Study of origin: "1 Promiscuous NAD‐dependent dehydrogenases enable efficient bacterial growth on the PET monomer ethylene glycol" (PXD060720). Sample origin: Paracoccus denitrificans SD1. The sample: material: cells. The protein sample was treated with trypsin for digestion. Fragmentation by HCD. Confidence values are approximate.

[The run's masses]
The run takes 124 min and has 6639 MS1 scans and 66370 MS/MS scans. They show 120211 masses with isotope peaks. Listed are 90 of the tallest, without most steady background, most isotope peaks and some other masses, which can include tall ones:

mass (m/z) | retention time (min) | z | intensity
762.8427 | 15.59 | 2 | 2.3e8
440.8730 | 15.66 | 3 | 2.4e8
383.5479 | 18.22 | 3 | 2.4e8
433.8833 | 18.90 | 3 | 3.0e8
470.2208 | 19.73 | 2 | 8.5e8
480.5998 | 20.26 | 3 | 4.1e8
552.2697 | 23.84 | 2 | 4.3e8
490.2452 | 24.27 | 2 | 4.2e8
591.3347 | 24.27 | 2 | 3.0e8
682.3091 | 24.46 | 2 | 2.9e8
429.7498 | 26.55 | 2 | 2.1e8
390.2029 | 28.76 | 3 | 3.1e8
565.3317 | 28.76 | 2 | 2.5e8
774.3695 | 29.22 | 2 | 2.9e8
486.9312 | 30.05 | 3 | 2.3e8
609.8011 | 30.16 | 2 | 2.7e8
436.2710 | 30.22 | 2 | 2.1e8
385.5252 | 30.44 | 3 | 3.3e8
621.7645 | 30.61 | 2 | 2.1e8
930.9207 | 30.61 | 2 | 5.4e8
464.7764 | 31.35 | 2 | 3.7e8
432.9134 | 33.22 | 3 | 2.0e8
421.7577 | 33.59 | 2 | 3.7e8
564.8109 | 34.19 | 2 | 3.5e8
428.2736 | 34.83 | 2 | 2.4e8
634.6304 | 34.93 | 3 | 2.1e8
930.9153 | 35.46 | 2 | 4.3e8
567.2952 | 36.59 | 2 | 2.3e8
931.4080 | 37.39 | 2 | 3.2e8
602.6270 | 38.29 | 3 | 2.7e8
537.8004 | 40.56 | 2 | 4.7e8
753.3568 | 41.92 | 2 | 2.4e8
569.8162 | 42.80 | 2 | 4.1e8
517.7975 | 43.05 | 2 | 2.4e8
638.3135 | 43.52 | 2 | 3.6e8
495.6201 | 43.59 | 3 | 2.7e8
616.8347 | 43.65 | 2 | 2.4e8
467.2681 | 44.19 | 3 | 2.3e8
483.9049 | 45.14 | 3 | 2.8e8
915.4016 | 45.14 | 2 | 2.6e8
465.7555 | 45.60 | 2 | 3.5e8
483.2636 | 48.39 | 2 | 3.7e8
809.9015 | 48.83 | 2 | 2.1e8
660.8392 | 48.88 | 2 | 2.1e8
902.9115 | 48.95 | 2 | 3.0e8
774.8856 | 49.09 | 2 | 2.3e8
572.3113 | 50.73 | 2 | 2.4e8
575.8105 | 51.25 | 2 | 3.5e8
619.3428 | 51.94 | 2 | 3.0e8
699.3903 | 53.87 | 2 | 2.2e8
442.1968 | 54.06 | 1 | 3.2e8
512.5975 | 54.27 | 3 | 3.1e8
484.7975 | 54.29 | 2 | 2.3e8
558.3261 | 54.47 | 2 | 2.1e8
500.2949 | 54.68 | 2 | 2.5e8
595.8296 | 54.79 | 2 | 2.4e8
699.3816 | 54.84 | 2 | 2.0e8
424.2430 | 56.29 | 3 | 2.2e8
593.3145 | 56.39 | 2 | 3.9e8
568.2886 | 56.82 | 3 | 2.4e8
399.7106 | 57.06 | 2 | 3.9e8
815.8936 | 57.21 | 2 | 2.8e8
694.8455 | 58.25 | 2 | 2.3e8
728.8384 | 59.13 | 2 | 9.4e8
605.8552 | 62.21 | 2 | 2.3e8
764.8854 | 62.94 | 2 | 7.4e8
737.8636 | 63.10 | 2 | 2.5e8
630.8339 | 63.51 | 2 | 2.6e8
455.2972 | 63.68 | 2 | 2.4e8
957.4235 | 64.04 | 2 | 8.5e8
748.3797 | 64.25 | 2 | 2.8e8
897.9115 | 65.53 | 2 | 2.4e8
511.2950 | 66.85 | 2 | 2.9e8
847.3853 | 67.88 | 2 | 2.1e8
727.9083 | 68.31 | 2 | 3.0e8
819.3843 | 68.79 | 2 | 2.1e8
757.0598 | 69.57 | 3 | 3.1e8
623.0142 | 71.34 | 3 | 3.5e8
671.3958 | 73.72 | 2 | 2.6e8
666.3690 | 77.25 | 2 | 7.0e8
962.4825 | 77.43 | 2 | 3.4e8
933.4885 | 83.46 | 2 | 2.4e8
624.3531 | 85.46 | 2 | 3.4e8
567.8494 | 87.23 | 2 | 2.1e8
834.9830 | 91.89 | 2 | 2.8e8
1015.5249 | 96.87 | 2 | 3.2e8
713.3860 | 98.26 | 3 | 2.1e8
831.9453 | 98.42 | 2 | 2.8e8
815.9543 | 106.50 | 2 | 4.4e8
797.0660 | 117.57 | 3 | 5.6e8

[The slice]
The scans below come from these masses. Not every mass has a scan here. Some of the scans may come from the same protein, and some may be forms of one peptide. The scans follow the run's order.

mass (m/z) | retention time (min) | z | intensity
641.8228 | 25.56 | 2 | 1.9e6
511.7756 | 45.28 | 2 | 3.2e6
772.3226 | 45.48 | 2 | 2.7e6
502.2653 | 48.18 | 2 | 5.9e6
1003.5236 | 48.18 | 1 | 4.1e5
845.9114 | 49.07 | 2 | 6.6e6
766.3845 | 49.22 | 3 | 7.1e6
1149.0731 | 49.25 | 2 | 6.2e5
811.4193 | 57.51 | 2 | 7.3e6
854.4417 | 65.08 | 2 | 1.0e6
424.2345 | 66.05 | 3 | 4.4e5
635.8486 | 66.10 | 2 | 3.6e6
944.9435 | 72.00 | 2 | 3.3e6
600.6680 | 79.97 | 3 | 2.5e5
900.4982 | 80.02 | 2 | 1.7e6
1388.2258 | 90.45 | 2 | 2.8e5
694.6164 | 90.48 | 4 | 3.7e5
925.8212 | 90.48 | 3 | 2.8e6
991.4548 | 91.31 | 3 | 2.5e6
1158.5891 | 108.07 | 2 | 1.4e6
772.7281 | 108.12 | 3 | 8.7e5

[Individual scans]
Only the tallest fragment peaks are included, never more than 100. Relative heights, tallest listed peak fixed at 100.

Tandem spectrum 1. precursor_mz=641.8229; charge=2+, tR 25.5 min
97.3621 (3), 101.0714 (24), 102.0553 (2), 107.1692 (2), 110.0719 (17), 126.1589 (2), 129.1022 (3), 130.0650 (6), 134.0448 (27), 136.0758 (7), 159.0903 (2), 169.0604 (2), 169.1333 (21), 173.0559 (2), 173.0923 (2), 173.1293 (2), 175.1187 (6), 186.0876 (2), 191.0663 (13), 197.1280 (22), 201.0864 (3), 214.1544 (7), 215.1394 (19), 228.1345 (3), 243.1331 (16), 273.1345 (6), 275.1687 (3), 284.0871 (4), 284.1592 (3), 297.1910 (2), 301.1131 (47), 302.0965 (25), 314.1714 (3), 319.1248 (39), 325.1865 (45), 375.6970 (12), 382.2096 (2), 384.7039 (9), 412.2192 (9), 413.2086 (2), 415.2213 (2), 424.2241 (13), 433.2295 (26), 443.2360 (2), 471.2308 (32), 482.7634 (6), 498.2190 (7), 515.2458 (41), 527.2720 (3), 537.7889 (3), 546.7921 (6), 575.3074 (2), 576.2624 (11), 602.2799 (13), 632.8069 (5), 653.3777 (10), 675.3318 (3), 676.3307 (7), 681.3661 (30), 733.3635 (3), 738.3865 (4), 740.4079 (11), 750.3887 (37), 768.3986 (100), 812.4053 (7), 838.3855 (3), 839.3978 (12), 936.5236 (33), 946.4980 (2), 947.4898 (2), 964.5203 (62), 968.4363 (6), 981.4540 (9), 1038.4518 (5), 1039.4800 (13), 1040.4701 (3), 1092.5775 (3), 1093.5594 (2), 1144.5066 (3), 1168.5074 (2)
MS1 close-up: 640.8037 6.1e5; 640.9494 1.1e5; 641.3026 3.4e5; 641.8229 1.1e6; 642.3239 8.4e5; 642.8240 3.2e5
Top hit: QRGEPLSPVQGD
Match probability: 99%
Marked peaks:
101.0714  a1
102.0553  E immonium
134.0448  y1
169.1333  internal PV-CO
173.0559  y2-H2O
186.0876  internal QG
191.0663  y2
197.1280  internal PV
228.1345  internal VQ
284.1592  internal SPV
301.1131  y3-H2O
302.0965  y3-NH3
319.1248  y3
325.1865  internal PVQ
375.6970  b7-H2O++
382.2096  internal PVQG
384.7039  b7++
412.2192  internal SPVQ
424.2241  b8-H2O++
433.2295  b8++
443.2360  a4
471.2308  b4
482.7634  b9++
498.2190  y5-NH3
515.2458  y5
537.7889  b10-H2O++
546.7921  b10++
575.3074  b11++
602.2799  y6
681.3661  b6
740.4079  a7
750.3887  b7-H2O
768.3986  b7
936.5236  a9
947.4898  b9-NH3
964.5203  b9
981.4540  y10-NH3
1092.5775  b10
Probably co-isolated: LEAEYVGEDGAK (2+, m/z 640.80): b2 243.1331, y3 275.1687, b3 314.1714, y6 576.2624, y7 675.3318

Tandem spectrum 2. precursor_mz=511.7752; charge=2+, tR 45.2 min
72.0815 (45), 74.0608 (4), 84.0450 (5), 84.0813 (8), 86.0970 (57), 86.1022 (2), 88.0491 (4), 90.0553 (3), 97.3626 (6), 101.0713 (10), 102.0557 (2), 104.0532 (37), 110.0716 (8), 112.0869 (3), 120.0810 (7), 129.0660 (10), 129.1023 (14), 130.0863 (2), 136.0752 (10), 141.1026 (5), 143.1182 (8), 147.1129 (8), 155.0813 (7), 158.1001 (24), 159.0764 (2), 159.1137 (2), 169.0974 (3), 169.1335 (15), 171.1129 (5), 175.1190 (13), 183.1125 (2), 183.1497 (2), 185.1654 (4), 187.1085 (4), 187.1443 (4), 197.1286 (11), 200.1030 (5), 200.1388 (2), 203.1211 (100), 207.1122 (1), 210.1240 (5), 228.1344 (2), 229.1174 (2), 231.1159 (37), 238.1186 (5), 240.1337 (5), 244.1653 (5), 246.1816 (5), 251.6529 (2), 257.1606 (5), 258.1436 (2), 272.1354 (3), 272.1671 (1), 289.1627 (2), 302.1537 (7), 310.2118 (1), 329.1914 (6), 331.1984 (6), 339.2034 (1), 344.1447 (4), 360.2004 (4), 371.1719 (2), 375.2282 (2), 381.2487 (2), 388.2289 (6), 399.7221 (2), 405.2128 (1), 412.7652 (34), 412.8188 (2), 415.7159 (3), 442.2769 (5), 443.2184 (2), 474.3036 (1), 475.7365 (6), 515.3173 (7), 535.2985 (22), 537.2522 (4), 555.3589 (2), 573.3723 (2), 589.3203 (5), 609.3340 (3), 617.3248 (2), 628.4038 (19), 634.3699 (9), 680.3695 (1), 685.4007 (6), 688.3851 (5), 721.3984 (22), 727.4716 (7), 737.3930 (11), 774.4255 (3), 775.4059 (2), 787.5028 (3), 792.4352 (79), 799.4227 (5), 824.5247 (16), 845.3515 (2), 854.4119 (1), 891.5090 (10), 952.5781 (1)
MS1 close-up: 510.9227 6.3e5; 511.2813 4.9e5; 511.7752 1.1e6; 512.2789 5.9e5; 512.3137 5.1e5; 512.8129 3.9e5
Top hit: MVASVFVNR
Match probability: 99%
Marked peaks:
72.0815  V immonium
104.0532  M immonium
112.0869  R-NH3 immonium
120.0810  F immonium
143.1182  internal VA-CO
159.0764  internal AS
159.1137  internal SV-CO
169.0974  internal SV-H2O
171.1129  internal VA
175.1190  y1
187.1085  internal SV
203.1211  a2
231.1159  b2
240.1337  internal VAS-H2O
258.1436  internal VAS
272.1354  y2-NH3
289.1627  y2
302.1537  b3
371.1719  b4-H2O
388.2289  y3
405.2128  internal ASVF
535.2985  y4
634.3699  y5
721.3984  y6
774.4255  y7-H2O
775.4059  y7-NH3
792.4352  y7
891.5090  y8
Probably co-isolated: AGAPVLAISPK (2+, m/z 512.31): b2 129.0660, y1 147.1129, b3 200.1030, y2 244.1653, y3 331.1984, y5 515.3173, y6 628.4038, y7 727.4716, y8 824.5247, y10 952.5781

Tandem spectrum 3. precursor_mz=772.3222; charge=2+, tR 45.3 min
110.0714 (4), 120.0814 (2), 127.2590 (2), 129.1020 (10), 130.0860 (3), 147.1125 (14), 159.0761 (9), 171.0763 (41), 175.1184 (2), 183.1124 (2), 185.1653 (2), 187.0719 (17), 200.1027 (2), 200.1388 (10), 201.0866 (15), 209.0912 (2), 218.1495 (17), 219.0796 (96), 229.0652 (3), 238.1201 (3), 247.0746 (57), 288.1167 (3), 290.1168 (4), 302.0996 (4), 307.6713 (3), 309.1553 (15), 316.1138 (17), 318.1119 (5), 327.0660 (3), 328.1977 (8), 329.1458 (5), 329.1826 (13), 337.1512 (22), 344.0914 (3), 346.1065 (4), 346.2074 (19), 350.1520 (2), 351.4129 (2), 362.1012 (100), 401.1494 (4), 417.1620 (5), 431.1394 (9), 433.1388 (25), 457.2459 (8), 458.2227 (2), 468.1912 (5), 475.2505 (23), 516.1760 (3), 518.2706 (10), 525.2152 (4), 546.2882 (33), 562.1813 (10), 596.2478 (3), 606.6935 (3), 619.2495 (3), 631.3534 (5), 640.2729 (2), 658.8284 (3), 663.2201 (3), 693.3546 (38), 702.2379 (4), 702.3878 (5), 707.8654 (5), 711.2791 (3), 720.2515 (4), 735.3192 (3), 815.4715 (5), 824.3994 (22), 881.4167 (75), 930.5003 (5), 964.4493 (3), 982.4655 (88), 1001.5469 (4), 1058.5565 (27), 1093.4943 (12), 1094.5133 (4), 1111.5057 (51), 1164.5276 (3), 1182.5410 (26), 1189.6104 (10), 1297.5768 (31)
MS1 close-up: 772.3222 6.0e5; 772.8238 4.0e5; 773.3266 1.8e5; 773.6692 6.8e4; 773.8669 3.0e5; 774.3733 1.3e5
Top hit: DMDAETGMFAEQAK
Match probability: 99%
Marked peaks:
120.0814  F immonium
129.1020  y1-H2O
130.0860  y1-NH3
147.1125  y1
159.0761  internal TG
187.0719  internal DA
200.1027  internal QA
200.1388  y2-H2O
201.0866  internal AE
218.1495  y2
219.0796  a2
229.0652  b2-H2O
247.0746  b2
288.1167  internal ETG
290.1168  internal TGM
316.1138  internal DAE
318.1119  internal MDA
328.1977  y3-H2O
329.1458  internal AEQ
329.1826  y3-NH3
344.0914  b3-H2O
346.2074  y3
350.1520  internal MFA
362.1012  b3
417.1620  internal DAET
433.1388  b4
458.2227  y4-NH3
475.2505  y4
546.2882  y5
562.1813  b5
693.3546  y6
702.2379  b7-H2O
720.2515  b7
824.3994  y7
881.4167  y8
964.4493  y9-H2O
982.4655  y9
1093.4943  y10-H2O
1111.5057  y10
1164.5276  y11-H2O
1182.5410  y11
1297.5768  y12
Probably co-isolated: EPGAMGADIAIGSAQR (2+, m/z 772.38): y1 175.1184, y5 518.2706, y6 631.3534, y7 702.3878, y8 815.4715, y9 930.5003, y11 1058.5565

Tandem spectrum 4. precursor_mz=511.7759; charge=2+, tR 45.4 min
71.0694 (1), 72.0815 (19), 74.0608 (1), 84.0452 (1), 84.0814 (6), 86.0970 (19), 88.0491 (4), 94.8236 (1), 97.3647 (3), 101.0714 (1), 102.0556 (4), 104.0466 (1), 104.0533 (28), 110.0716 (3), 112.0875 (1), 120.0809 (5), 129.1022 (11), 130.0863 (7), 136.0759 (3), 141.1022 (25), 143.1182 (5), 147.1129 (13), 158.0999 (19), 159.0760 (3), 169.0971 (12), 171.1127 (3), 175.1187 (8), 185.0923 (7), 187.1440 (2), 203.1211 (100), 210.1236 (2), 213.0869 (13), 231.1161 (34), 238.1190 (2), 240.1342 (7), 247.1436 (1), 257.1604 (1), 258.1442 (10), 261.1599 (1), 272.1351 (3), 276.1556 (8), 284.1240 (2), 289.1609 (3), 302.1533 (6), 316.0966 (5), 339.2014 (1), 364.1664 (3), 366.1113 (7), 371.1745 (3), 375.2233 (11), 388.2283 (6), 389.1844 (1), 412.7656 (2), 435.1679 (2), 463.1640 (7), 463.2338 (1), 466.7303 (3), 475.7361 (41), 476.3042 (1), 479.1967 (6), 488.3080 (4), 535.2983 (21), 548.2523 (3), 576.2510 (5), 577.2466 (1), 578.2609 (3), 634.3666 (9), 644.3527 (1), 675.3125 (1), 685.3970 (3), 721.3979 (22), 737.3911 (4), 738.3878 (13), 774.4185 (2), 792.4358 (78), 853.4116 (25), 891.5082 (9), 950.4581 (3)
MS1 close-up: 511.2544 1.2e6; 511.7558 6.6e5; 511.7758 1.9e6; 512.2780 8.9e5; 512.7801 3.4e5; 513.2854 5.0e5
Same precursor as scan 2 and at about the same time. Recurring here: that scan's y1, y2, y3, y4, y5, y6, y7 and y8.
Top hit: MVASVFVNR
Match probability: 99%
Marked peaks:
72.0815  V immonium
104.0533  M immonium
112.0875  R-NH3 immonium
120.0809  F immonium
143.1182  internal VA-CO
159.0760  internal AS
171.1127  internal VA
175.1187  y1
203.1211  a2
231.1161  b2
240.1342  internal VAS-H2O
247.1436  internal VF
258.1442  internal VAS
272.1351  y2-NH3
289.1609  y2
302.1533  b3
371.1745  b4-H2O
388.2283  y3
389.1844  b4
535.2983  y4
634.3666  y5
721.3979  y6
774.4185  y7-H2O
792.4358  y7
891.5082  y8

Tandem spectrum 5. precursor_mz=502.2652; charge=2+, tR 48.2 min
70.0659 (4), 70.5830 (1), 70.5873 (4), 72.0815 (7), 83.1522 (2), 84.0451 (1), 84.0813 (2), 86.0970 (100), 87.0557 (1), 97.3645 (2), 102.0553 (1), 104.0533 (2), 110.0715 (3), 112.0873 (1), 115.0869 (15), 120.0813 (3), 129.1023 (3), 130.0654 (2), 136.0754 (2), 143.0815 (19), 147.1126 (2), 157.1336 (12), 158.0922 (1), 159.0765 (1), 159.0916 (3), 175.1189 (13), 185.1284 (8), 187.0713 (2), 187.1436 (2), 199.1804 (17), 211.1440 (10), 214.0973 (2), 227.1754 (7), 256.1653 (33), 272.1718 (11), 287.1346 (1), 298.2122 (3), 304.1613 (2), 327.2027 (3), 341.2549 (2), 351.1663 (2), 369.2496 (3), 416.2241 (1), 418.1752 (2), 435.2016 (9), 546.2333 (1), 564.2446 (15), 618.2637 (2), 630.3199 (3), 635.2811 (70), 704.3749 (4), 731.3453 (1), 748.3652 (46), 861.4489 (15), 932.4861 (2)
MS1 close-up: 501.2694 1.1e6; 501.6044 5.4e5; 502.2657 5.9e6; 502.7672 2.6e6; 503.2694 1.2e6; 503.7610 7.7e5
Top hit: AALLAEMER
Match probability: 99%
Marked peaks:
84.0451  E-H2O immonium
86.0970  L/I immonium
102.0553  E immonium
104.0533  M immonium
112.0873  R-NH3 immonium
115.0869  a2
143.0815  b2
157.1336  internal AL-CO
158.0922  y1-NH3
175.1189  y1
185.1284  internal AL
199.1804  internal LL-CO
227.1754  internal LL
256.1653  b3
287.1346  y2-NH3
298.2122  internal ALL
304.1613  y2
341.2549  a4
369.2496  b4
418.1752  y3-NH3
435.2016  y3
546.2333  y4-H2O
564.2446  y4
635.2811  y5
731.3453  y6-NH3
748.3652  y6
861.4489  y7
932.4861  y8

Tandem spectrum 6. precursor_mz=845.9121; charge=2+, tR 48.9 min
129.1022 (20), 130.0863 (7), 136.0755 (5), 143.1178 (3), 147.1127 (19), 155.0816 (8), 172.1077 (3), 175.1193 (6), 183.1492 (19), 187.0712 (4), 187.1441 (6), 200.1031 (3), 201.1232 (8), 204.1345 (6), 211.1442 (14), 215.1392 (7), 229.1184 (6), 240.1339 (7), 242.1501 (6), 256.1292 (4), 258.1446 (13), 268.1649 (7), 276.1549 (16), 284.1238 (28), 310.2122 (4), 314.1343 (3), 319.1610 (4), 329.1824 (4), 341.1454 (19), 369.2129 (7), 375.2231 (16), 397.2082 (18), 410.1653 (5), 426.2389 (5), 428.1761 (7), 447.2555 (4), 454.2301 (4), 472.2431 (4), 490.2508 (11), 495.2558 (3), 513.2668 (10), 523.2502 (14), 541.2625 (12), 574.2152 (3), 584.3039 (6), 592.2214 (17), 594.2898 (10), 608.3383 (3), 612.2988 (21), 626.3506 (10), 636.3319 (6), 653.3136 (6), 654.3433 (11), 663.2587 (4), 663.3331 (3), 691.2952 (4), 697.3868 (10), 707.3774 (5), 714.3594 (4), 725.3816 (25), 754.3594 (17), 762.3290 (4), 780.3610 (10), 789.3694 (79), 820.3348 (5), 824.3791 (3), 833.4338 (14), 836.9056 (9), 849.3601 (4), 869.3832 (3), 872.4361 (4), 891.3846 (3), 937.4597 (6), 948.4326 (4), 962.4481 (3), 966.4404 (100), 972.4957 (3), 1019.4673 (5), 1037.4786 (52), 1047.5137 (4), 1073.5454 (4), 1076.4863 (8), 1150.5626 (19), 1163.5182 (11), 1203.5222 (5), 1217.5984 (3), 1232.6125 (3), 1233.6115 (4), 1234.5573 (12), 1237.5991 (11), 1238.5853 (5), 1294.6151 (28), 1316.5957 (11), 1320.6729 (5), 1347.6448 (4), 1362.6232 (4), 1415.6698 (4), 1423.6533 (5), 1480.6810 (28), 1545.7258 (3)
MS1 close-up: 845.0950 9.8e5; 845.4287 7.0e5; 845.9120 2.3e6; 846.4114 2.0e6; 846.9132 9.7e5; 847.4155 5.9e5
Top hit: LPGEGSLAPDTYDVEK
Match probability: 99%
Marked peaks:
129.1022  y1-H2O
130.0863  y1-NH3
136.0755  Y immonium
147.1127  y1
155.0816  internal PG
183.1492  a2
187.0712  internal GE
201.1232  internal SL
211.1442  b2
258.1446  y2-H2O
268.1649  b3
276.1549  y2
284.1238  internal PGE
314.1343  internal PDT
329.1824  internal GSLA
341.1454  internal PGEG
369.2129  a4
375.2231  y3
397.2082  b4
428.1761  internal PGEGS
454.2301  b5
472.2431  y4-H2O
490.2508  y4
513.2668  a6
523.2502  b6-H2O
541.2625  b6
592.2214  internal PDTYD
626.3506  a7
636.3319  b7-H2O
653.3136  y5
654.3433  b7
691.2952  internal PDTYDV
697.3868  a8
707.3774  b8-H2O
725.3816  b8
754.3594  y6
780.3610  y15-H2O++
789.3694  y15++
836.9056  parent-H2O++
869.3832  y7
937.4597  b10
948.4326  y8-H2O
966.4404  y8
1019.4673  y9-H2O
1037.4786  y9
1150.5626  y10
1237.5991  y11
1294.6151  y12
1316.5957  b13
1415.6698  b14
1423.6533  y13
1480.6810  y14
Probably co-isolated: VEKDEISAVTIDGENVGITDKDGK (3+, m/z 844.76): y2 204.1345, b2 229.1184, y3 319.1610, y4 447.2555, y6 663.3331, y8 833.4338, b8 872.4361, y12 1232.6125, y13 1347.6448

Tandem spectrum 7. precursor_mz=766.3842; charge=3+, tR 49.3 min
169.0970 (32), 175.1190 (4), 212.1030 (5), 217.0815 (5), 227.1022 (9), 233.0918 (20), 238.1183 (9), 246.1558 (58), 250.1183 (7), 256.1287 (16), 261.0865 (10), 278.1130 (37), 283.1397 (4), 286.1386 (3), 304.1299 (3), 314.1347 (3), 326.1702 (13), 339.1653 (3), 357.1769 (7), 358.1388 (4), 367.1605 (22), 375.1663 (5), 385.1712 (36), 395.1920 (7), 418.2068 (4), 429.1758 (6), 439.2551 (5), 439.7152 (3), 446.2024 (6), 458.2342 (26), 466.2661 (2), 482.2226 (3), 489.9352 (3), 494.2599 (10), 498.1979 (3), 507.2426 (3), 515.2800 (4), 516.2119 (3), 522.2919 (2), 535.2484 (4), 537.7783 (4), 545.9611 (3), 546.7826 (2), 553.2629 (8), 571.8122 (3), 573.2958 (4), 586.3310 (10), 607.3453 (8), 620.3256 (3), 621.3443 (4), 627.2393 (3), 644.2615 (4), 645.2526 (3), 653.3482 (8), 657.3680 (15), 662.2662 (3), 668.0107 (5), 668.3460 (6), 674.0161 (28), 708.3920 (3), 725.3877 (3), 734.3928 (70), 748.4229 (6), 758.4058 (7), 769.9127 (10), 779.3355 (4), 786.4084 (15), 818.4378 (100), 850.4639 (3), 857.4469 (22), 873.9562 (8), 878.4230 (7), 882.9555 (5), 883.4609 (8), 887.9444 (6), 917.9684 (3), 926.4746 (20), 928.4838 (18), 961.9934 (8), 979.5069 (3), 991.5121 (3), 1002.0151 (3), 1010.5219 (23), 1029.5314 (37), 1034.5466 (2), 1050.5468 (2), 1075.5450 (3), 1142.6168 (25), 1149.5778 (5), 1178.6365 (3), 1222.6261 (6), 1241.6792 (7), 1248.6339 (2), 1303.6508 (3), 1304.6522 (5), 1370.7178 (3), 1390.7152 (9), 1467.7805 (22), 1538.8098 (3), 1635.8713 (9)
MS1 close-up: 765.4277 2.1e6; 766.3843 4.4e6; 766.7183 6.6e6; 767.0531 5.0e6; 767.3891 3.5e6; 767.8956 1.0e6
Top hit: YNPASEPAPEVITAAEAKPDAR
Match probability: 99%
Marked peaks:
169.0970  internal PA
175.1190  y1
212.1030  internal NP
217.0815  internal SE
227.1022  internal EP
238.1183  internal PAS-H2O
246.1558  y2
250.1183  a2
256.1287  internal PAS
261.0865  b2-NH3
278.1130  b2
283.1397  internal NPA
314.1347  internal SEP
326.1702  internal PEV
358.1388  b3-NH3
375.1663  b3
385.1712  internal PASE
395.1920  internal EPAP
418.2068  a4
429.1758  b4-NH3
439.2551  internal PEVI
446.2024  b4
458.2342  y4
482.2226  internal PASEP
494.2599  internal PAPEV
516.2119  b5-NH3
553.2629  internal PASEPA
571.8122  y11++
586.3310  y5
607.3453  internal PAPEVI
621.3443  y12++
644.2615  b6-H2O
645.2526  b6-NH3
657.3680  y6
674.0161  y20+++
725.3877  y14-H2O++
734.3928  y14++
769.9127  y15++
786.4084  y7
818.4378  y16++
857.4469  y8
873.9562  y17-H2O++
882.9555  y17++
883.4609  y17++ isotope
917.9684  y18-NH3++
926.4746  y18++
928.4838  y9
961.9934  y19++
1002.0151  y20-NH3++
1010.5219  y20++
1029.5314  y10
1142.6168  y11
1241.6792  y12
1370.7178  y13
1467.7805  y14
1538.8098  y15
1635.8713  y16

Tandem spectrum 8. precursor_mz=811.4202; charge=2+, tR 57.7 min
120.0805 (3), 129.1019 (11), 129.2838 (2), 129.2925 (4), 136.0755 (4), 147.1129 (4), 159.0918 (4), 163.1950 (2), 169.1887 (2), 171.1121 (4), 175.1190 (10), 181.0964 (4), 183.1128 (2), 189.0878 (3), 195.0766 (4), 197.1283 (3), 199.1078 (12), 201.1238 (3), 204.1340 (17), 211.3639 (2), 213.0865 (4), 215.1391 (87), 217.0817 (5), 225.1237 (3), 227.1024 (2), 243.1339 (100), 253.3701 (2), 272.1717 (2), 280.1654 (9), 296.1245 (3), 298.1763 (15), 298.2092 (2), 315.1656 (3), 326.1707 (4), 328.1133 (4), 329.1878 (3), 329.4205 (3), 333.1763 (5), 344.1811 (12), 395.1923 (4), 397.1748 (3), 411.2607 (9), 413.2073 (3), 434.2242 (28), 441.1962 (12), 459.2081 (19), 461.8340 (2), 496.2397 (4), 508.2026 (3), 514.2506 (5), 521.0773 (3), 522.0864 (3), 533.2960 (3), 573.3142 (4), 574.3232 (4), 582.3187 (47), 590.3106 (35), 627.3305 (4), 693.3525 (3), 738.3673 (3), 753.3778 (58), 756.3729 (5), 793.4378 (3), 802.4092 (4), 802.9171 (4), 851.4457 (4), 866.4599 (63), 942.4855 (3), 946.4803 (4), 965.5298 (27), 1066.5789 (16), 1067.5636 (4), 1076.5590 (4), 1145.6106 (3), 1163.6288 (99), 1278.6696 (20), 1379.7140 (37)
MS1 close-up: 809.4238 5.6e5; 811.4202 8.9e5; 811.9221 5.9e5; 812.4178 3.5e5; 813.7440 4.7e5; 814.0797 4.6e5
Top hit: LETDPTVIYGVTEGK
Match probability: 99%
Marked peaks:
129.1019  y1-H2O
136.0755  Y immonium
147.1129  y1
171.1121  internal PT-CO
181.0964  internal PT-H2O
183.1128  internal TV-H2O
189.0878  internal TD-CO
199.1078  internal PT
201.1238  internal TV
204.1340  y2
213.0865  internal DP
215.1391  a2
217.0817  internal TD
225.1237  b2-H2O
243.1339  b2
280.1654  internal PTV-H2O
298.1763  internal PTV
315.1656  y3-H2O
326.1707  b3-H2O
333.1763  y3
344.1811  b3
411.2607  internal PTVI
434.2242  y4
441.1962  b4-H2O
459.2081  b4
533.2960  y5
573.3142  y11-H2O++
574.3232  internal PTVIY
582.3187  y11++
590.3106  y6
738.3673  b7-H2O
753.3778  y7
756.3729  b7
802.4092  parent-H2O++
802.9171  parent-H2O++ isotope
851.4457  b8-H2O
866.4599  y8
965.5298  y9
1066.5789  y10
1145.6106  y11-H2O
1163.6288  y11
1379.7140  y13

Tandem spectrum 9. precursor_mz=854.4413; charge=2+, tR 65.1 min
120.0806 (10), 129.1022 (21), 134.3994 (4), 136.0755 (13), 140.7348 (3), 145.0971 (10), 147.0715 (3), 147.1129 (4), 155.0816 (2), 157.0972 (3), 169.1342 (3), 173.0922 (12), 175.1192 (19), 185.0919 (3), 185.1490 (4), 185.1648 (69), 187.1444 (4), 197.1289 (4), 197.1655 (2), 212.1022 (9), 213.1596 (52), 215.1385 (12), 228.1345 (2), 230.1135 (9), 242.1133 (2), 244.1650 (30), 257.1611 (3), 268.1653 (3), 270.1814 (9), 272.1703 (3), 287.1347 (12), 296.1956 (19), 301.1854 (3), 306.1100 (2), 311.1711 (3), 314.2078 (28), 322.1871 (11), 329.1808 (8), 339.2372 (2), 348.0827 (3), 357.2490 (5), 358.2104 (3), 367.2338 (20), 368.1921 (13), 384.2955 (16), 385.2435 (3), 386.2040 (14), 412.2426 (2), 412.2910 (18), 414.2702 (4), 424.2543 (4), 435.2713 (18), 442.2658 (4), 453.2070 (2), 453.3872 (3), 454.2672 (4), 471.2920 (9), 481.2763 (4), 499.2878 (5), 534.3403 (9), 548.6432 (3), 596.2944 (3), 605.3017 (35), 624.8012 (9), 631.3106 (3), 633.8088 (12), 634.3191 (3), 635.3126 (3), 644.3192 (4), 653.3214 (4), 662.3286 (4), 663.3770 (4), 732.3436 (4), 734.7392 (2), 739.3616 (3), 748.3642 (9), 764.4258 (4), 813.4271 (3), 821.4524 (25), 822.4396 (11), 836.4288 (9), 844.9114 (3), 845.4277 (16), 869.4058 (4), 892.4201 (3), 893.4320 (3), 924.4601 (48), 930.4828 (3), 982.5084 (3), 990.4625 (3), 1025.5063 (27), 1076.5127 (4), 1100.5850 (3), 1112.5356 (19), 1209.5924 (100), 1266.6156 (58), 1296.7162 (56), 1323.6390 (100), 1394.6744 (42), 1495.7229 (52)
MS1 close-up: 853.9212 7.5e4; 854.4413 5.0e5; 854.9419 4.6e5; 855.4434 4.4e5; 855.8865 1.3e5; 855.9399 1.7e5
Top hit: VITAGGPSTCGTEVLFR
Match probability: 90%
Marked peaks:
120.0806  F immonium
145.0971  internal TA-CO
155.0816  internal GP
157.0972  internal PS-CO
173.0922  internal TA
175.1192  y1
185.0919  internal PS
185.1648  a2
187.1444  internal IT-CO
197.1289  internal IT-H2O
212.1022  internal GGP
213.1596  b2
215.1385  internal IT
230.1135  internal TAG
242.1133  internal GPS
287.1347  internal TAGG
296.1956  b3-H2O
314.2078  b3
322.1871  y2
357.2490  a4
367.2338  b4-H2O
385.2435  b4
414.2702  a5
424.2543  b5-H2O
435.2713  y3
442.2658  b5
471.2920  a6
481.2763  b6-H2O
499.2878  b6
534.3403  y4
596.2944  y11-H2O++
605.3017  y11++
624.8012  y12-H2O++
633.8088  y12++
653.3214  y13-H2O++
663.3770  y5
739.3616  y15-H2O++
748.3642  y15++
764.4258  y6
821.4524  y7
845.4277  parent-H2O++
924.4601  y8
1025.5063  y9
1112.5356  y10
1209.5924  y11
1266.6156  y12
1323.6390  y13
1394.6744  y14
1495.7229  y15

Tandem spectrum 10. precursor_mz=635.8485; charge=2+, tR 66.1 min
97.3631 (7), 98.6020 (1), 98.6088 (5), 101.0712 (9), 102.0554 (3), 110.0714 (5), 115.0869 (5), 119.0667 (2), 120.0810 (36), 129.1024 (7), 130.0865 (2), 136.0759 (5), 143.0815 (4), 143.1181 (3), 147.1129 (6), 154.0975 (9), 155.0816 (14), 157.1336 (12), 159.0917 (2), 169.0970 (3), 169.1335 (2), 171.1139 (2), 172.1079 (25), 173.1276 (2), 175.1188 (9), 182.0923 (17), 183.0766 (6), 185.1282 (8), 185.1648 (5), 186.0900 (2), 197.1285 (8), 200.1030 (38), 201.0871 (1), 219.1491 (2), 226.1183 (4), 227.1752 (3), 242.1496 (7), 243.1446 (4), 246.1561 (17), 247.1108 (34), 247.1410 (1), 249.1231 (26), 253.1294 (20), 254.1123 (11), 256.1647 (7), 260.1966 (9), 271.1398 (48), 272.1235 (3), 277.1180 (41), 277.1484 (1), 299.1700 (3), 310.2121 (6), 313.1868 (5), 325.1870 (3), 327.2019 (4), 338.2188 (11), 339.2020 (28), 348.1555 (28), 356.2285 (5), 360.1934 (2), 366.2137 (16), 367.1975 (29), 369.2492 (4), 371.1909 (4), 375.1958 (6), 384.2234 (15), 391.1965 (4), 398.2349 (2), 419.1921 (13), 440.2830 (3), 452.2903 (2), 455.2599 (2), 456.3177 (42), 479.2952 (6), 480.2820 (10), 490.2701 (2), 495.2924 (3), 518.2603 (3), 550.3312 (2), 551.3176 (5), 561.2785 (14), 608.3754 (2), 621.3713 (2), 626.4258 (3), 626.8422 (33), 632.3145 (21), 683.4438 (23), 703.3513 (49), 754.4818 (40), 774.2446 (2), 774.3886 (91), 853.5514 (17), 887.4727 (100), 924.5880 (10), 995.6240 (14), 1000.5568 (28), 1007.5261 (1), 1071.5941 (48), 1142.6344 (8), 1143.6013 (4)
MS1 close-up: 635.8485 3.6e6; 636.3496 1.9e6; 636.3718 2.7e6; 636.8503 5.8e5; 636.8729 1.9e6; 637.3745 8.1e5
Top hit: QAAILAAAWEAR
Match probability: 99%
Marked peaks:
101.0712  a1
102.0554  E immonium
115.0869  internal AA-CO
143.0815  internal AA
157.1336  internal AI-CO
159.0917  W immonium
172.1079  a2
175.1188  y1
182.0923  b2-H2O
183.0766  b2-NH3
185.1282  internal AI
200.1030  b2
201.0871  internal EA
227.1752  internal IL
243.1446  a3
246.1561  y2
253.1294  b3-H2O
254.1123  b3-NH3
256.1647  internal AAI
271.1398  b3
327.2019  internal LAAA
356.2285  a4
366.2137  b4-H2O
367.1975  b4-NH3
369.2492  internal AAIL
375.1958  y3
384.2234  b4
479.2952  b5-H2O
480.2820  b5-NH3
550.3312  b6-H2O
551.3176  b6-NH3
561.2785  y4
621.3713  b7-H2O
626.8422  parent-H2O++
632.3145  y5
703.3513  y6
774.3886  y7
887.4727  y8
1000.5568  y9
1007.5261  b10-H2O
1071.5941  y10
1142.6344  y11
Probably co-isolated: FEAAVAGGIPVIK (2+, m/z 636.37): y1 147.1129, y2 260.1966, b2 277.1180, b3 348.1555, b4 419.1921, y4 456.3177, b5 518.2603, y6 626.4258, y7 683.4438, y8 754.4818, y9 853.5514, y10 924.5880, y11 995.6240

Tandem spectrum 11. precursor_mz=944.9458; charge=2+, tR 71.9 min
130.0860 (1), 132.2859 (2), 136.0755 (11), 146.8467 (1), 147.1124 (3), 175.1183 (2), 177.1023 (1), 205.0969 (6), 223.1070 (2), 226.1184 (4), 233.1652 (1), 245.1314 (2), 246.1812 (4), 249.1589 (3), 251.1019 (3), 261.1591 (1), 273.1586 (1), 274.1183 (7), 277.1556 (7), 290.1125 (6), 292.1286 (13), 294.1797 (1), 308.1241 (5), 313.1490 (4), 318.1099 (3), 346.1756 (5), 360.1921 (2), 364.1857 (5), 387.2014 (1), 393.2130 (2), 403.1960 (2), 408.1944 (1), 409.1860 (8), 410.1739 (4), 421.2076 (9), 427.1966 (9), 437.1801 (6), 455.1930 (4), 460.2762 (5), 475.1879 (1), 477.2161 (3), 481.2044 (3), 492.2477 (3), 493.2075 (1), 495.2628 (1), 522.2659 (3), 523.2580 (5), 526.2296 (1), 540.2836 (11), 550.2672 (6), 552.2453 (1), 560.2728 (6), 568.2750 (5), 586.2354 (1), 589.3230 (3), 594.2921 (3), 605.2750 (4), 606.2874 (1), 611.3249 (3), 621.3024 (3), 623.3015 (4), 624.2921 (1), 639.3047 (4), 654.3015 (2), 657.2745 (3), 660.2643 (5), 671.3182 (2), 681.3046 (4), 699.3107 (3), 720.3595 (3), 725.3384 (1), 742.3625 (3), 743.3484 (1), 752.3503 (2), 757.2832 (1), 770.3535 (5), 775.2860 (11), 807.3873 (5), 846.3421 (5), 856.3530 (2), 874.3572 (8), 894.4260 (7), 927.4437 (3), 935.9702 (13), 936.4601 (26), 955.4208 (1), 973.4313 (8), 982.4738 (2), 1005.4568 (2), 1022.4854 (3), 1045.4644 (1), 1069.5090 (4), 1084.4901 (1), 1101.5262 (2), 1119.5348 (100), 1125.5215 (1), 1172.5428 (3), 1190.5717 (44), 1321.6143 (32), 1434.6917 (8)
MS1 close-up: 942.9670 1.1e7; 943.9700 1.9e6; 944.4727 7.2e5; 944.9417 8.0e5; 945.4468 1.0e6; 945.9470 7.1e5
Top hit: FGSYLMAPQSSMEDVVK
Match probability: 99%
Marked peaks:
130.0860  y1-NH3
136.0755  Y immonium
147.1124  y1
177.1023  a2
205.0969  b2
223.1070  internal SY-CO
226.1184  internal PQ
245.1314  internal LM
246.1812  y2
249.1589  internal YL-CO
251.1019  internal SY
274.1183  b3-H2O
277.1556  internal YL
290.1125  internal GSY-H2O
292.1286  b3
308.1241  internal GSY
313.1490  internal PQS
346.1756  internal SYL-H2O
364.1857  internal SYL
408.1944  internal YLM
421.2076  internal GSYL
427.1966  a4
437.1801  b4-H2O
455.1930  b4
460.2762  y4
475.1879  internal MEDV
540.2836  a5
550.2672  b5-H2O
560.2728  y10++
568.2750  b5
589.3230  y5
660.2643  internal PQSSME
671.3182  a6
681.3046  b6-H2O
699.3107  b6
720.3595  y6
742.3625  a7
752.3503  b7-H2O
770.3535  b7
807.3873  y7
894.4260  y8
1005.4568  y9-NH3
1022.4854  y9
1101.5262  y10-H2O
1119.5348  y10
1190.5717  y11
1321.6143  y12
1434.6917  y13

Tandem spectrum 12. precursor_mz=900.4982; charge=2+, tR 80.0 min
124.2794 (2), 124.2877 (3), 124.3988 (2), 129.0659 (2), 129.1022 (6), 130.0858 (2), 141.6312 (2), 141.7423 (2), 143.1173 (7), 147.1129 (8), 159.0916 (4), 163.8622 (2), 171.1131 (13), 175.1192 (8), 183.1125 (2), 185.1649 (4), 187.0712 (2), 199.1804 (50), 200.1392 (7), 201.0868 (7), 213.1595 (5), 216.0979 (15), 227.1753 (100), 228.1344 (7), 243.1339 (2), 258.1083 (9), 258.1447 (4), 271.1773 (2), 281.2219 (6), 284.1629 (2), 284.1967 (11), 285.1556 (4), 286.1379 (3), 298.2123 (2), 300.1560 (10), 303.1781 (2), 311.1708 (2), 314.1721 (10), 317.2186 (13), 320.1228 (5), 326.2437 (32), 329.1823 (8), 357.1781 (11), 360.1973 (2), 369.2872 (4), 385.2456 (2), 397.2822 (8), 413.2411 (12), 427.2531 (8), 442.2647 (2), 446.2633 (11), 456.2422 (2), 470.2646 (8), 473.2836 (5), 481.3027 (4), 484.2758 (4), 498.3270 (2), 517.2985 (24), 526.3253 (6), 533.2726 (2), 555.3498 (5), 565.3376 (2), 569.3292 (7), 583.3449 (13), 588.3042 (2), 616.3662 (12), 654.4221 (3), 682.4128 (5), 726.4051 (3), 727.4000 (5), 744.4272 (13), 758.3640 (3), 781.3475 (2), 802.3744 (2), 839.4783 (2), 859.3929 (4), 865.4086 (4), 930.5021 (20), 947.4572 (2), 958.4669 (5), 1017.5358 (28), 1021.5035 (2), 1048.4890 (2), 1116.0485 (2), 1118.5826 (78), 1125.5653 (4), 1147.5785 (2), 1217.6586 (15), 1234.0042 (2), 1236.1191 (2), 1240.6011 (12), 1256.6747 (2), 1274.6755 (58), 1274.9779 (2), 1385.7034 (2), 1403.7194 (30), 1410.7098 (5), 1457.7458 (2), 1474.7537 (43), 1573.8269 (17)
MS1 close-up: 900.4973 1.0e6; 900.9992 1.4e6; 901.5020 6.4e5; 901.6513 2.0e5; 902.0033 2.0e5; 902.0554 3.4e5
Top hit: ILVAEGVTSWQVAEGLK
Match probability: 99%
Marked peaks:
129.1022  y1-H2O
130.0858  y1-NH3
143.1173  internal VA-CO
147.1129  y1
159.0916  W immonium
171.1131  internal VA
185.1649  internal LV-CO
187.0712  internal EG
199.1804  a2
200.1392  internal QV-CO
201.0868  internal AE
213.1595  internal LV
227.1753  b2
228.1344  internal QV
258.1083  internal AEG
258.1447  internal GVT
284.1967  internal LVA
286.1379  internal EGV
300.1560  internal VAE
317.2186  y3
326.2437  b3
357.1781  internal VAEG
369.2872  a4
397.2822  b4
413.2411  internal LVAE
446.2633  y4
498.3270  a5
517.2985  y5
526.3253  b5
555.3498  a6
565.3376  b6-H2O
583.3449  b6
616.3662  y6
654.4221  a7
682.4128  b7
727.4000  y7-NH3
744.4272  y7
930.5021  y8
1017.5358  y9
1118.5826  y10
1217.6586  y11
1256.6747  y12-H2O
1274.6755  y12
1385.7034  y13-H2O
1403.7194  y13
1474.7537  y14
1573.8269  y15

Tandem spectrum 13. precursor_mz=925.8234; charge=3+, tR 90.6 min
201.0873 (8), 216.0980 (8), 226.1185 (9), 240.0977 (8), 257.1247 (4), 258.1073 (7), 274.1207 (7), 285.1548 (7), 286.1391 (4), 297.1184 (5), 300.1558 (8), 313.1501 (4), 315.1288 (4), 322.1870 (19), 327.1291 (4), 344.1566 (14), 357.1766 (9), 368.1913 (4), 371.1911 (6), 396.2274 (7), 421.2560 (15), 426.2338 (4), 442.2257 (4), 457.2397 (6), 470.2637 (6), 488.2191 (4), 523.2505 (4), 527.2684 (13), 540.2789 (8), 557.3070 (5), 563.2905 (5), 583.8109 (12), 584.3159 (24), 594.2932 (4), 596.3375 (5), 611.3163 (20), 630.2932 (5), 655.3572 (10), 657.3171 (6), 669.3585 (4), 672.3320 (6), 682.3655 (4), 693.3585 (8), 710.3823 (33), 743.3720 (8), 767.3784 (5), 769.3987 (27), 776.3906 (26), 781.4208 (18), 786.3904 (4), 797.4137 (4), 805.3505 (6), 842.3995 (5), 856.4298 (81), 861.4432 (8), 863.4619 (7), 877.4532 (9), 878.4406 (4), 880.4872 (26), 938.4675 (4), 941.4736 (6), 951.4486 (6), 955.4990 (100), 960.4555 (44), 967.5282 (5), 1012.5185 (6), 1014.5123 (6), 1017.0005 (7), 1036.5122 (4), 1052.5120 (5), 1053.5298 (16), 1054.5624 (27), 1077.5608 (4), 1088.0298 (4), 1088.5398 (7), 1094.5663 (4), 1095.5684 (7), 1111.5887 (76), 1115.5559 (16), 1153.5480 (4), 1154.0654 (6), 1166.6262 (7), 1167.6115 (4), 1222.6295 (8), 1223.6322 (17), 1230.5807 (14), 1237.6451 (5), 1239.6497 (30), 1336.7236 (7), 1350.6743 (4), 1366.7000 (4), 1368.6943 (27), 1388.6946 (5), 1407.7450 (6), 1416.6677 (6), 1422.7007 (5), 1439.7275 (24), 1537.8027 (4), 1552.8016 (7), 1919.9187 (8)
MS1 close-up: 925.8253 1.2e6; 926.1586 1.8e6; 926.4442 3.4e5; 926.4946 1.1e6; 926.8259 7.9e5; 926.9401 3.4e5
Top hit: VAPGASLNAVSQQLAEQGVVSNAYVFR
Match probability: 90%
Marked peaks:
201.0873  internal AE
216.0980  internal SQ
226.1185  internal APG
240.0977  internal EQ-H2O
257.1247  internal QQ
258.1073  internal EQ
285.1548  internal NAV
297.1184  internal EQG-H2O
313.1501  internal PGAS
315.1288  internal EQG
322.1870  y2
344.1566  internal SQQ
396.2274  b5
421.2560  y3
426.2338  internal PGASL
442.2257  internal QLAE
457.2397  internal SQQL
540.2789  internal PGASLN
584.3159  y4
596.3375  b7
611.3163  y11-H2O++
655.3572  y5
693.3585  b8-NH3
710.3823  b8
769.3987  y6
781.4208  b9
856.4298  y7
863.4619  b10-NH3
880.4872  b10
938.4675  y8-NH3
955.4990  y8
967.5282  b11
1054.5624  y9
1077.5608  b12-H2O
1094.5663  y10-NH3
1095.5684  b12
1111.5887  y10
1222.6295  y11-NH3
1223.6322  b13
1239.6497  y11
1336.7236  b14
1350.6743  y12-H2O
1368.6943  y12
1407.7450  b15
1422.7007  y13-NH3
1439.7275  y13
1552.8016  y14
Probably co-isolated: IADAVMAALPGTTFWNTHGGLSPQYR (3+, m/z 925.46): b3 300.1558, b4 371.1911, b5 470.2637, y4 563.2905, b8 743.3720, y8 877.4532, y9 1014.5123, y10 1115.5559

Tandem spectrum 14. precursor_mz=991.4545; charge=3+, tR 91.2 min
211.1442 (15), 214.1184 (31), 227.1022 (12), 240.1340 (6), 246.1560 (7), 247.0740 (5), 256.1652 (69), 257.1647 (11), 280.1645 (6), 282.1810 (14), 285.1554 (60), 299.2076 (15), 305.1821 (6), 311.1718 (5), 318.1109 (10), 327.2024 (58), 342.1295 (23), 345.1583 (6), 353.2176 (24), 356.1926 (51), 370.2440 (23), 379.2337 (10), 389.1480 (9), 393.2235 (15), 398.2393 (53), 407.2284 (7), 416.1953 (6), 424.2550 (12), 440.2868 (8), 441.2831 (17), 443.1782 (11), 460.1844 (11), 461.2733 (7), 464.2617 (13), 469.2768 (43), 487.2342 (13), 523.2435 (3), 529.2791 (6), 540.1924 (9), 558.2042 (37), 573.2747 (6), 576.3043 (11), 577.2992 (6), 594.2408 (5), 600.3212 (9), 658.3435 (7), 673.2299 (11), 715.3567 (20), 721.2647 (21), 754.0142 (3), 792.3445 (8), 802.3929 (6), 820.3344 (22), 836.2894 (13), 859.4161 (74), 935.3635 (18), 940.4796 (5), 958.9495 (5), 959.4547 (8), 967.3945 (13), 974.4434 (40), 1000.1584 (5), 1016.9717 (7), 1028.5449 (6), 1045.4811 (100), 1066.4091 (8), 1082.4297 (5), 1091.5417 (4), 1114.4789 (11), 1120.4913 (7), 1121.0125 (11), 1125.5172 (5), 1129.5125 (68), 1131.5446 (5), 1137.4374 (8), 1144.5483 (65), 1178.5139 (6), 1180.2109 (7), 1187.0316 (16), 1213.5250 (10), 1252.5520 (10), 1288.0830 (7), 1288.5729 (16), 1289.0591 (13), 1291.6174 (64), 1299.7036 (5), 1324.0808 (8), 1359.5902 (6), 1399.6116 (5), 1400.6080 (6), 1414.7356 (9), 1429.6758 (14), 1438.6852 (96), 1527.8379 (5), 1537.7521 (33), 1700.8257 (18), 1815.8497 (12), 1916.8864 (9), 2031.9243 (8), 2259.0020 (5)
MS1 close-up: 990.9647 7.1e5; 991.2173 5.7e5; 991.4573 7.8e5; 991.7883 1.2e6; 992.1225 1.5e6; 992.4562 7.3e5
Top hit: AAIAAAMDPEDTDYVFFVADGSGGHAFAR
Match probability: 99%
Marked peaks:
214.1184  internal AAA
227.1022  internal PE
246.1560  y2
247.0740  internal MD
256.1652  b3
299.2076  a4
318.1109  internal AMD
327.2024  b4
342.1295  internal DPE
345.1583  internal AAAM
370.2440  a5
389.1480  internal AAMD
393.2235  y3
398.2393  b5
441.2831  a6
443.1782  internal PEDT
464.2617  y4
469.2768  b6
523.2435  y11++
558.2042  internal PEDTD
600.3212  b7
658.3435  y6
721.2647  internal PEDTDY
802.3929  y8
859.4161  y9
958.9495  y18++
959.4547  y18++ isotope
974.4434  y10
1045.4811  y11
1129.5125  y21++
1144.5483  y12
1178.5139  y22-NH3++
1187.0316  y22++
1252.5520  y23++
1291.6174  y13
1399.6116  b28++
1438.6852  y14
1537.7521  y15
1700.8257  y16
1815.8497  y17
1916.8864  y18
2031.9243  y19

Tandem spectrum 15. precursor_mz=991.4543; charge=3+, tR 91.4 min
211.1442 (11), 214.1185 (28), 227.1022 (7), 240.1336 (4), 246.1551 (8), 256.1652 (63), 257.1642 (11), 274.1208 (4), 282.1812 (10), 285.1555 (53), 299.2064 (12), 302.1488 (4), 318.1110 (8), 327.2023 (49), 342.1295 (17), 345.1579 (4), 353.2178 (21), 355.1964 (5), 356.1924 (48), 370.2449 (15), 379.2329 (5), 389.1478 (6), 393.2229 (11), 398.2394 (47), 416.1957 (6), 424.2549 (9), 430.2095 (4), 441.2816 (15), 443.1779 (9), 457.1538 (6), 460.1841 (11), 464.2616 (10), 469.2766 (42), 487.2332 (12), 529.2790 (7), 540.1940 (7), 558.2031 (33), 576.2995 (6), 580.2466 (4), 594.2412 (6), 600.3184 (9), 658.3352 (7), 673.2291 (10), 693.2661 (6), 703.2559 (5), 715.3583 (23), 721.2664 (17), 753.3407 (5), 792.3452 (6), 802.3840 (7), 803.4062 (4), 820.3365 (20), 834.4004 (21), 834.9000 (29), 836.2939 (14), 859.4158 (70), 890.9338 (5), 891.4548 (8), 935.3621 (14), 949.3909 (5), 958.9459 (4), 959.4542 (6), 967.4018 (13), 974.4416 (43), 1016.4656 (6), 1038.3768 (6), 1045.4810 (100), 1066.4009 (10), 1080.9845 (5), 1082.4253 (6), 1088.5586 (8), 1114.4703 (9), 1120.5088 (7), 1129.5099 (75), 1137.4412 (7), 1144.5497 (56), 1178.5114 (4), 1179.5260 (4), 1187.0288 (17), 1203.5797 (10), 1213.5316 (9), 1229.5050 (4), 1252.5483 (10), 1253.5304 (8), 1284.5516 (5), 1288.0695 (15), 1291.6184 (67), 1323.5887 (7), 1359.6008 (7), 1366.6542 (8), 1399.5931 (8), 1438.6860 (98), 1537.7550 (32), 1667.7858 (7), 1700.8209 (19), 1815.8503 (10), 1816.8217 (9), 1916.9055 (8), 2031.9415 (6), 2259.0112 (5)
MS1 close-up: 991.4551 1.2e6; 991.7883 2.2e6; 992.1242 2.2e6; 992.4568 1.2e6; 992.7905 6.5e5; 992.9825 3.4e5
The same precursor as scan 14 and at about the same time. Shared peaks include scan 14's y16, y17, y18, y18++, y19, y21++, y22++ and y23++.
Top hit: AAIAAAMDPEDTDYVFFVADGSGGHAFAR
Match probability: 99%
Marked peaks:
214.1185  internal AAA
227.1022  internal PE
246.1551  y2
256.1652  b3
274.1208  internal AAM
299.2064  a4
318.1110  internal AMD
327.2023  b4
342.1295  internal DPE
345.1579  internal AAAM
370.2449  a5
389.1478  internal AAMD
393.2229  y3
398.2394  b5
430.2095  y9++
441.2816  a6
443.1779  internal PEDT
457.1538  internal DPED
464.2616  y4
469.2766  b6
558.2031  internal PEDTD
600.3184  b7
658.3352  y6
721.2664  internal PEDTDY
802.3840  y8
859.4158  y9
958.9459  y18++
959.4542  y18++ isotope
974.4416  y10
1016.4656  y19++
1045.4810  y11
1080.9845  y20++
1120.5088  y21-H2O++
1129.5099  y21++
1144.5497  y12
1178.5114  y22-NH3++
1187.0288  y22++
1252.5483  y23++
1288.0695  y24++
1291.6184  y13
1323.5887  y25++
1438.6860  y14
1537.7550  y15
1700.8209  y16
1815.8503  y17
1916.9055  y18
2031.9415  y19

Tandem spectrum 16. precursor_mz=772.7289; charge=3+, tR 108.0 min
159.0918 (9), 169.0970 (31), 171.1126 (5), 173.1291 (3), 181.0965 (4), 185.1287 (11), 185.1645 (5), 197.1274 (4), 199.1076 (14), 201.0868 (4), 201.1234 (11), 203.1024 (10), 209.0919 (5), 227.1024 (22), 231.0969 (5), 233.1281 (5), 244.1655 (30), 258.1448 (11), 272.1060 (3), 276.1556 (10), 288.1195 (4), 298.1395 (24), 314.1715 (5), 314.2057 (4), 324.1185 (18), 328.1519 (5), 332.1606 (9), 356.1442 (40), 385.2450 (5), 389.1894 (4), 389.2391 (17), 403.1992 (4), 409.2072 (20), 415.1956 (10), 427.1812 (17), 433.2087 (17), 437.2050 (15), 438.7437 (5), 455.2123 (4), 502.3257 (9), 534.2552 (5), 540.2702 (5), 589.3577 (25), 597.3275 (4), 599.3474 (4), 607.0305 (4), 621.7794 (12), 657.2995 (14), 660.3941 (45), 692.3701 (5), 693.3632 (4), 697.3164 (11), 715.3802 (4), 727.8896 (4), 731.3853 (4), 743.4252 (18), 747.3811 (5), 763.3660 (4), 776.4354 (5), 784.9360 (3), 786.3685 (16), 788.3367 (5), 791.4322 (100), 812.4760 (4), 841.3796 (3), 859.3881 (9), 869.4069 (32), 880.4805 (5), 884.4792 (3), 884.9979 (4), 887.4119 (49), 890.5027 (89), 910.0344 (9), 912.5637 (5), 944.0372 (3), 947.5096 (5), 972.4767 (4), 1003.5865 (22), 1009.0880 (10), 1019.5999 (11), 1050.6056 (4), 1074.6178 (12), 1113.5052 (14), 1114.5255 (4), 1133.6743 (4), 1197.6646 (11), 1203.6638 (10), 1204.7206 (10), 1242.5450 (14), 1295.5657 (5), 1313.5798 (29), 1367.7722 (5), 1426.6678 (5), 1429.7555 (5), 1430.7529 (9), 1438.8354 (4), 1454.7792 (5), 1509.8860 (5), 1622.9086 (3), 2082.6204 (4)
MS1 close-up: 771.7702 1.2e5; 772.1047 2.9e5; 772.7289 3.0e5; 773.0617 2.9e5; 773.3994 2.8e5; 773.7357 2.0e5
Top hit: EPDLPYATPEEALVMASIIEK
Match probability: 99%
Marked peaks:
173.1291  internal SI-CO
185.1287  internal AL
199.1076  a2
201.0868  internal EA
201.1234  internal SI
209.0919  b2-H2O
227.1024  b2
258.1448  y2-H2O
276.1556  y2
314.1715  internal EAL
314.2057  internal SII
324.1185  b3-H2O
328.1519  internal TPE
332.1606  internal PYA
356.1442  internal PEE
385.2450  internal ASII
389.2391  y3
403.1992  internal MASI
427.1812  internal PEEA
433.2087  internal PYAT
437.2050  b4-H2O
455.2123  b4
502.3257  y4
534.2552  b5-H2O
589.3577  y5
660.3941  y6
697.3164  b6-H2O
715.3802  y13++
786.3685  b7
791.4322  y7
869.4069  b8-H2O
887.4119  b8
890.5027  y8
1003.5865  y9
1074.6178  y10
1113.5052  b10
1203.6638  y11
1242.5450  b11
1295.5657  b12-H2O
1313.5798  b12
1426.6678  b13
1429.7555  y13

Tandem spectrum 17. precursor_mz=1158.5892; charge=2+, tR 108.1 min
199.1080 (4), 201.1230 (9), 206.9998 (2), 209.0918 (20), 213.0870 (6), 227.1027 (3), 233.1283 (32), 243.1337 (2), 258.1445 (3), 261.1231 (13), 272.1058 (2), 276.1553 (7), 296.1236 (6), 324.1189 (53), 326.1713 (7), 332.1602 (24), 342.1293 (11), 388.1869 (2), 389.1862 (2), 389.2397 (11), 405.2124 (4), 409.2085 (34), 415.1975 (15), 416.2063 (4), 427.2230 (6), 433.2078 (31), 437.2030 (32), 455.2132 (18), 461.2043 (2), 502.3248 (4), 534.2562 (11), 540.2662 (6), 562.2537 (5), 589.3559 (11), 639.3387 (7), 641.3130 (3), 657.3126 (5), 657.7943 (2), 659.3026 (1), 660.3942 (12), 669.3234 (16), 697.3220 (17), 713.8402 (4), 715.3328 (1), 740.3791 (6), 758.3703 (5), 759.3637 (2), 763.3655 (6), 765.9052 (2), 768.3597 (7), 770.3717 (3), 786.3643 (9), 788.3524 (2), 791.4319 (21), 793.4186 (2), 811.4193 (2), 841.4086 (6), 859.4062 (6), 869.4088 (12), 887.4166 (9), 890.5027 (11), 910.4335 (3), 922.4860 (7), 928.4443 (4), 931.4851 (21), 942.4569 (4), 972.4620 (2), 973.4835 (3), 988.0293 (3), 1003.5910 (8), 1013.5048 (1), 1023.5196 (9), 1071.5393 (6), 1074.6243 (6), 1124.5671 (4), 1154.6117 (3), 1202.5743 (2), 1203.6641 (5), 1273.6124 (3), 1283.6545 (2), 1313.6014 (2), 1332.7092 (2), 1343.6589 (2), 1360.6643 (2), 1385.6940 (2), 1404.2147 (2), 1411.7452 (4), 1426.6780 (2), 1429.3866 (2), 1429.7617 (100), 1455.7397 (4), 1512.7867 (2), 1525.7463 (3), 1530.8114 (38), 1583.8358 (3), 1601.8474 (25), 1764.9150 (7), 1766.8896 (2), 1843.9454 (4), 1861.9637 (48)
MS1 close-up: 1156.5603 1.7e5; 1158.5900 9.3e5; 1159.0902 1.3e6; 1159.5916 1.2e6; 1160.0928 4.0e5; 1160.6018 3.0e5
Same neutral mass as scan 16, at another charge and at about the same time. Shared peaks include that scan's y5, y6, y7, y8, y9, y10, y11 and y13.
Top hit: EPDLPYATPEEALVMASIIEK
Match probability: 99%
Marked peaks:
199.1080  a2
201.1230  internal SI
209.0918  b2-H2O
213.0870  internal PD
227.1027  b2
233.1283  internal PY-CO
243.1337  internal IE
258.1445  y2-H2O
261.1231  internal PY
276.1553  y2
324.1189  b3-H2O
326.1713  internal PDL
332.1602  internal PYA
342.1293  b3
389.1862  internal VMAS
389.2397  y3
433.2078  internal PYAT
437.2030  b4-H2O
455.2132  b4
502.3248  y4
534.2562  b5-H2O
540.2662  internal PEEAL
589.3559  y5
639.3387  internal PEEALV
659.3026  internal PYATPE
660.3942  y6
697.3220  b6-H2O
715.3328  b6
758.3703  a7
765.9052  y14++
768.3597  b7-H2O
786.3643  b7
791.4319  y7
869.4088  b8-H2O
887.4166  b8
890.5027  y8
922.4860  y17-H2O++
931.4851  y17++
988.0293  y18++
1003.5910  y9
1074.6243  y10
1203.6641  y11
1313.6014  b12
1332.7092  y12
1411.7452  y13-H2O
1426.6780  b13
1429.7617  y13
1512.7867  y14-H2O
1525.7463  b14
1530.8114  y14
1583.8358  y15-H2O
1601.8474  y15
1764.9150  y16
1843.9454  y17-H2O
1861.9637  y17

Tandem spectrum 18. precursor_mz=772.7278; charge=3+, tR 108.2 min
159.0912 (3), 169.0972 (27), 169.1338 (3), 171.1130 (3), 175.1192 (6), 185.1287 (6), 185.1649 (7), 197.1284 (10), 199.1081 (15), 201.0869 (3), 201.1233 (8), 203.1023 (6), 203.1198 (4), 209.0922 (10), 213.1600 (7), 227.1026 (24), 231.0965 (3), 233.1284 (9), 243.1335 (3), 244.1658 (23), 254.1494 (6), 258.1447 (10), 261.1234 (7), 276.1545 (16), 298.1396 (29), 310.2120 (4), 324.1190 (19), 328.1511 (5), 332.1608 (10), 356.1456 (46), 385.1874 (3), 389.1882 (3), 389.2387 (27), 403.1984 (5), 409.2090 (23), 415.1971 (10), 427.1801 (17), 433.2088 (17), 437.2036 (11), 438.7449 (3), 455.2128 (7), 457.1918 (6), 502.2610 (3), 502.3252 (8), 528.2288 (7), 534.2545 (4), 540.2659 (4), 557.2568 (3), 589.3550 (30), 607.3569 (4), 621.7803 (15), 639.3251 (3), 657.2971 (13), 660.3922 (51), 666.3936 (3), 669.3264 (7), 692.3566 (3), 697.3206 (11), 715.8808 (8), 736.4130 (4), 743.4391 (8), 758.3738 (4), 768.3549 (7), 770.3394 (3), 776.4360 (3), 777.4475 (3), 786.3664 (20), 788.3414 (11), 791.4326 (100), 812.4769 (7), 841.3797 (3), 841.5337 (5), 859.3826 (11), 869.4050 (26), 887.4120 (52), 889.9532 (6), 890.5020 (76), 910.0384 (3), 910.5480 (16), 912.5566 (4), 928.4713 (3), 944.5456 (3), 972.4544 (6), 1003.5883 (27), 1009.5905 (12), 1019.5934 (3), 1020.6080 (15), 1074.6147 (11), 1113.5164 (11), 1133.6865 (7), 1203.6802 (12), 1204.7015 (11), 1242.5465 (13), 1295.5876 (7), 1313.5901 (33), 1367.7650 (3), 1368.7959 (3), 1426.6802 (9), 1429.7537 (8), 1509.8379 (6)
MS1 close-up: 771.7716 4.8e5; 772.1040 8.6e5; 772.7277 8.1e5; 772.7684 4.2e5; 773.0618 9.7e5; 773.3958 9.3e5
Same neutral mass as scan 17, at another charge and at about the same time. Recurring here: scan 17's y5, y6, y7, y8, y9, y10, y11 and y13.
Top hit: EPDLPYATPEEALVMASIIEK
Match probability: 99%
Marked peaks:
185.1287  internal AL
185.1649  internal LV-CO
199.1081  a2
201.0869  internal EA
201.1233  internal SI
209.0922  b2-H2O
213.1600  internal LV
227.1026  b2
233.1284  internal PY-CO
243.1335  internal IE
258.1447  y2-H2O
261.1234  internal PY
276.1545  y2
324.1190  b3-H2O
328.1511  internal TPE
332.1608  internal PYA
356.1456  internal PEE
389.1882  internal VMAS
389.2387  y3
403.1984  internal MASI
427.1801  internal PEEA
433.2088  internal PYAT
437.2036  b4-H2O
455.2128  b4
457.1918  internal TPEE
502.3252  y4
534.2545  b5-H2O
540.2659  internal PEEAL
589.3550  y5
660.3922  y6
697.3206  b6-H2O
758.3738  a7
768.3549  b7-H2O
786.3664  b7
791.4326  y7
869.4050  b8-H2O
887.4120  b8
890.5020  y8
1003.5883  y9
1074.6147  y10
1113.5164  b10
1203.6802  y11
1242.5465  b11
1295.5876  b12-H2O
1313.5901  b12
1426.6802  b13
1429.7537  y13

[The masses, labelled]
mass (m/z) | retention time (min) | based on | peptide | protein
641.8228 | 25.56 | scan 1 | QRGEPLSPVQGD | mltG
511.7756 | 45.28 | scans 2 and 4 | MVASVFVNR | mltG
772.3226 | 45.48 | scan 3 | DMDAETGMFAEQAK | mltG
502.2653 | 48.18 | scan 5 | AALLAEMER | mltG
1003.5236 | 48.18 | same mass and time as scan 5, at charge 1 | AALLAEMER | mltG
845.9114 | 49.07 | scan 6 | LPGEGSLAPDTYDVEK | mltG
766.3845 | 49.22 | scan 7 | YNPASEPAPEVITAAEAKPDAR | mltG
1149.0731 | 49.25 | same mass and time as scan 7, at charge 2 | YNPASEPAPEVITAAEAKPDAR | mltG
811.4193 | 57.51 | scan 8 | LETDPTVIYGVTEGK | mltG
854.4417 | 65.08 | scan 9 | VITAGGPSTCGTEVLFR | mltG
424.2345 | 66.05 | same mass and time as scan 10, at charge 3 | QAAILAAAWEAR | mltG
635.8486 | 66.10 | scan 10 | QAAILAAAWEAR | mltG
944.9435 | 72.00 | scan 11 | FGSYLMAPQSSMEDVVK | mltG
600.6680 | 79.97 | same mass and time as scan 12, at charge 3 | ILVAEGVTSWQVAEGLK | mltG
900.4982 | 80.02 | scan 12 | ILVAEGVTSWQVAEGLK | mltG
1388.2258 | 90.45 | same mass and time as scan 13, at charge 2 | VAPGASLNAVSQQLAEQGVVSNAYVFR | mltG
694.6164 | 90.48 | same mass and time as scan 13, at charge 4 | VAPGASLNAVSQQLAEQGVVSNAYVFR | mltG
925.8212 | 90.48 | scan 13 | VAPGASLNAVSQQLAEQGVVSNAYVFR | mltG
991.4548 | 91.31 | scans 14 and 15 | AAIAAAMDPEDTDYVFFVADGSGGHAFAR | mltG
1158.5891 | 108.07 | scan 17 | EPDLPYATPEEALVMASIIEK | mltG
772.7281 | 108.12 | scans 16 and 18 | EPDLPYATPEEALVMASIIEK | mltG

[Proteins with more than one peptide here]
- Scans 1, 2, 3, 4, 5, 6, 7, 8, 9, 10, 11, 12, 13, 14, 15, 16, 17 and 18: 14 peptides of Endolytic murein transglycosylase (mltG, A1B643). These scans cover residues 46-72, 86-119, 131-166, 169-185, 197-212, 217-225, 227-259, 269-277, 284-298, 335-363 and 381-392 of its 392 residues.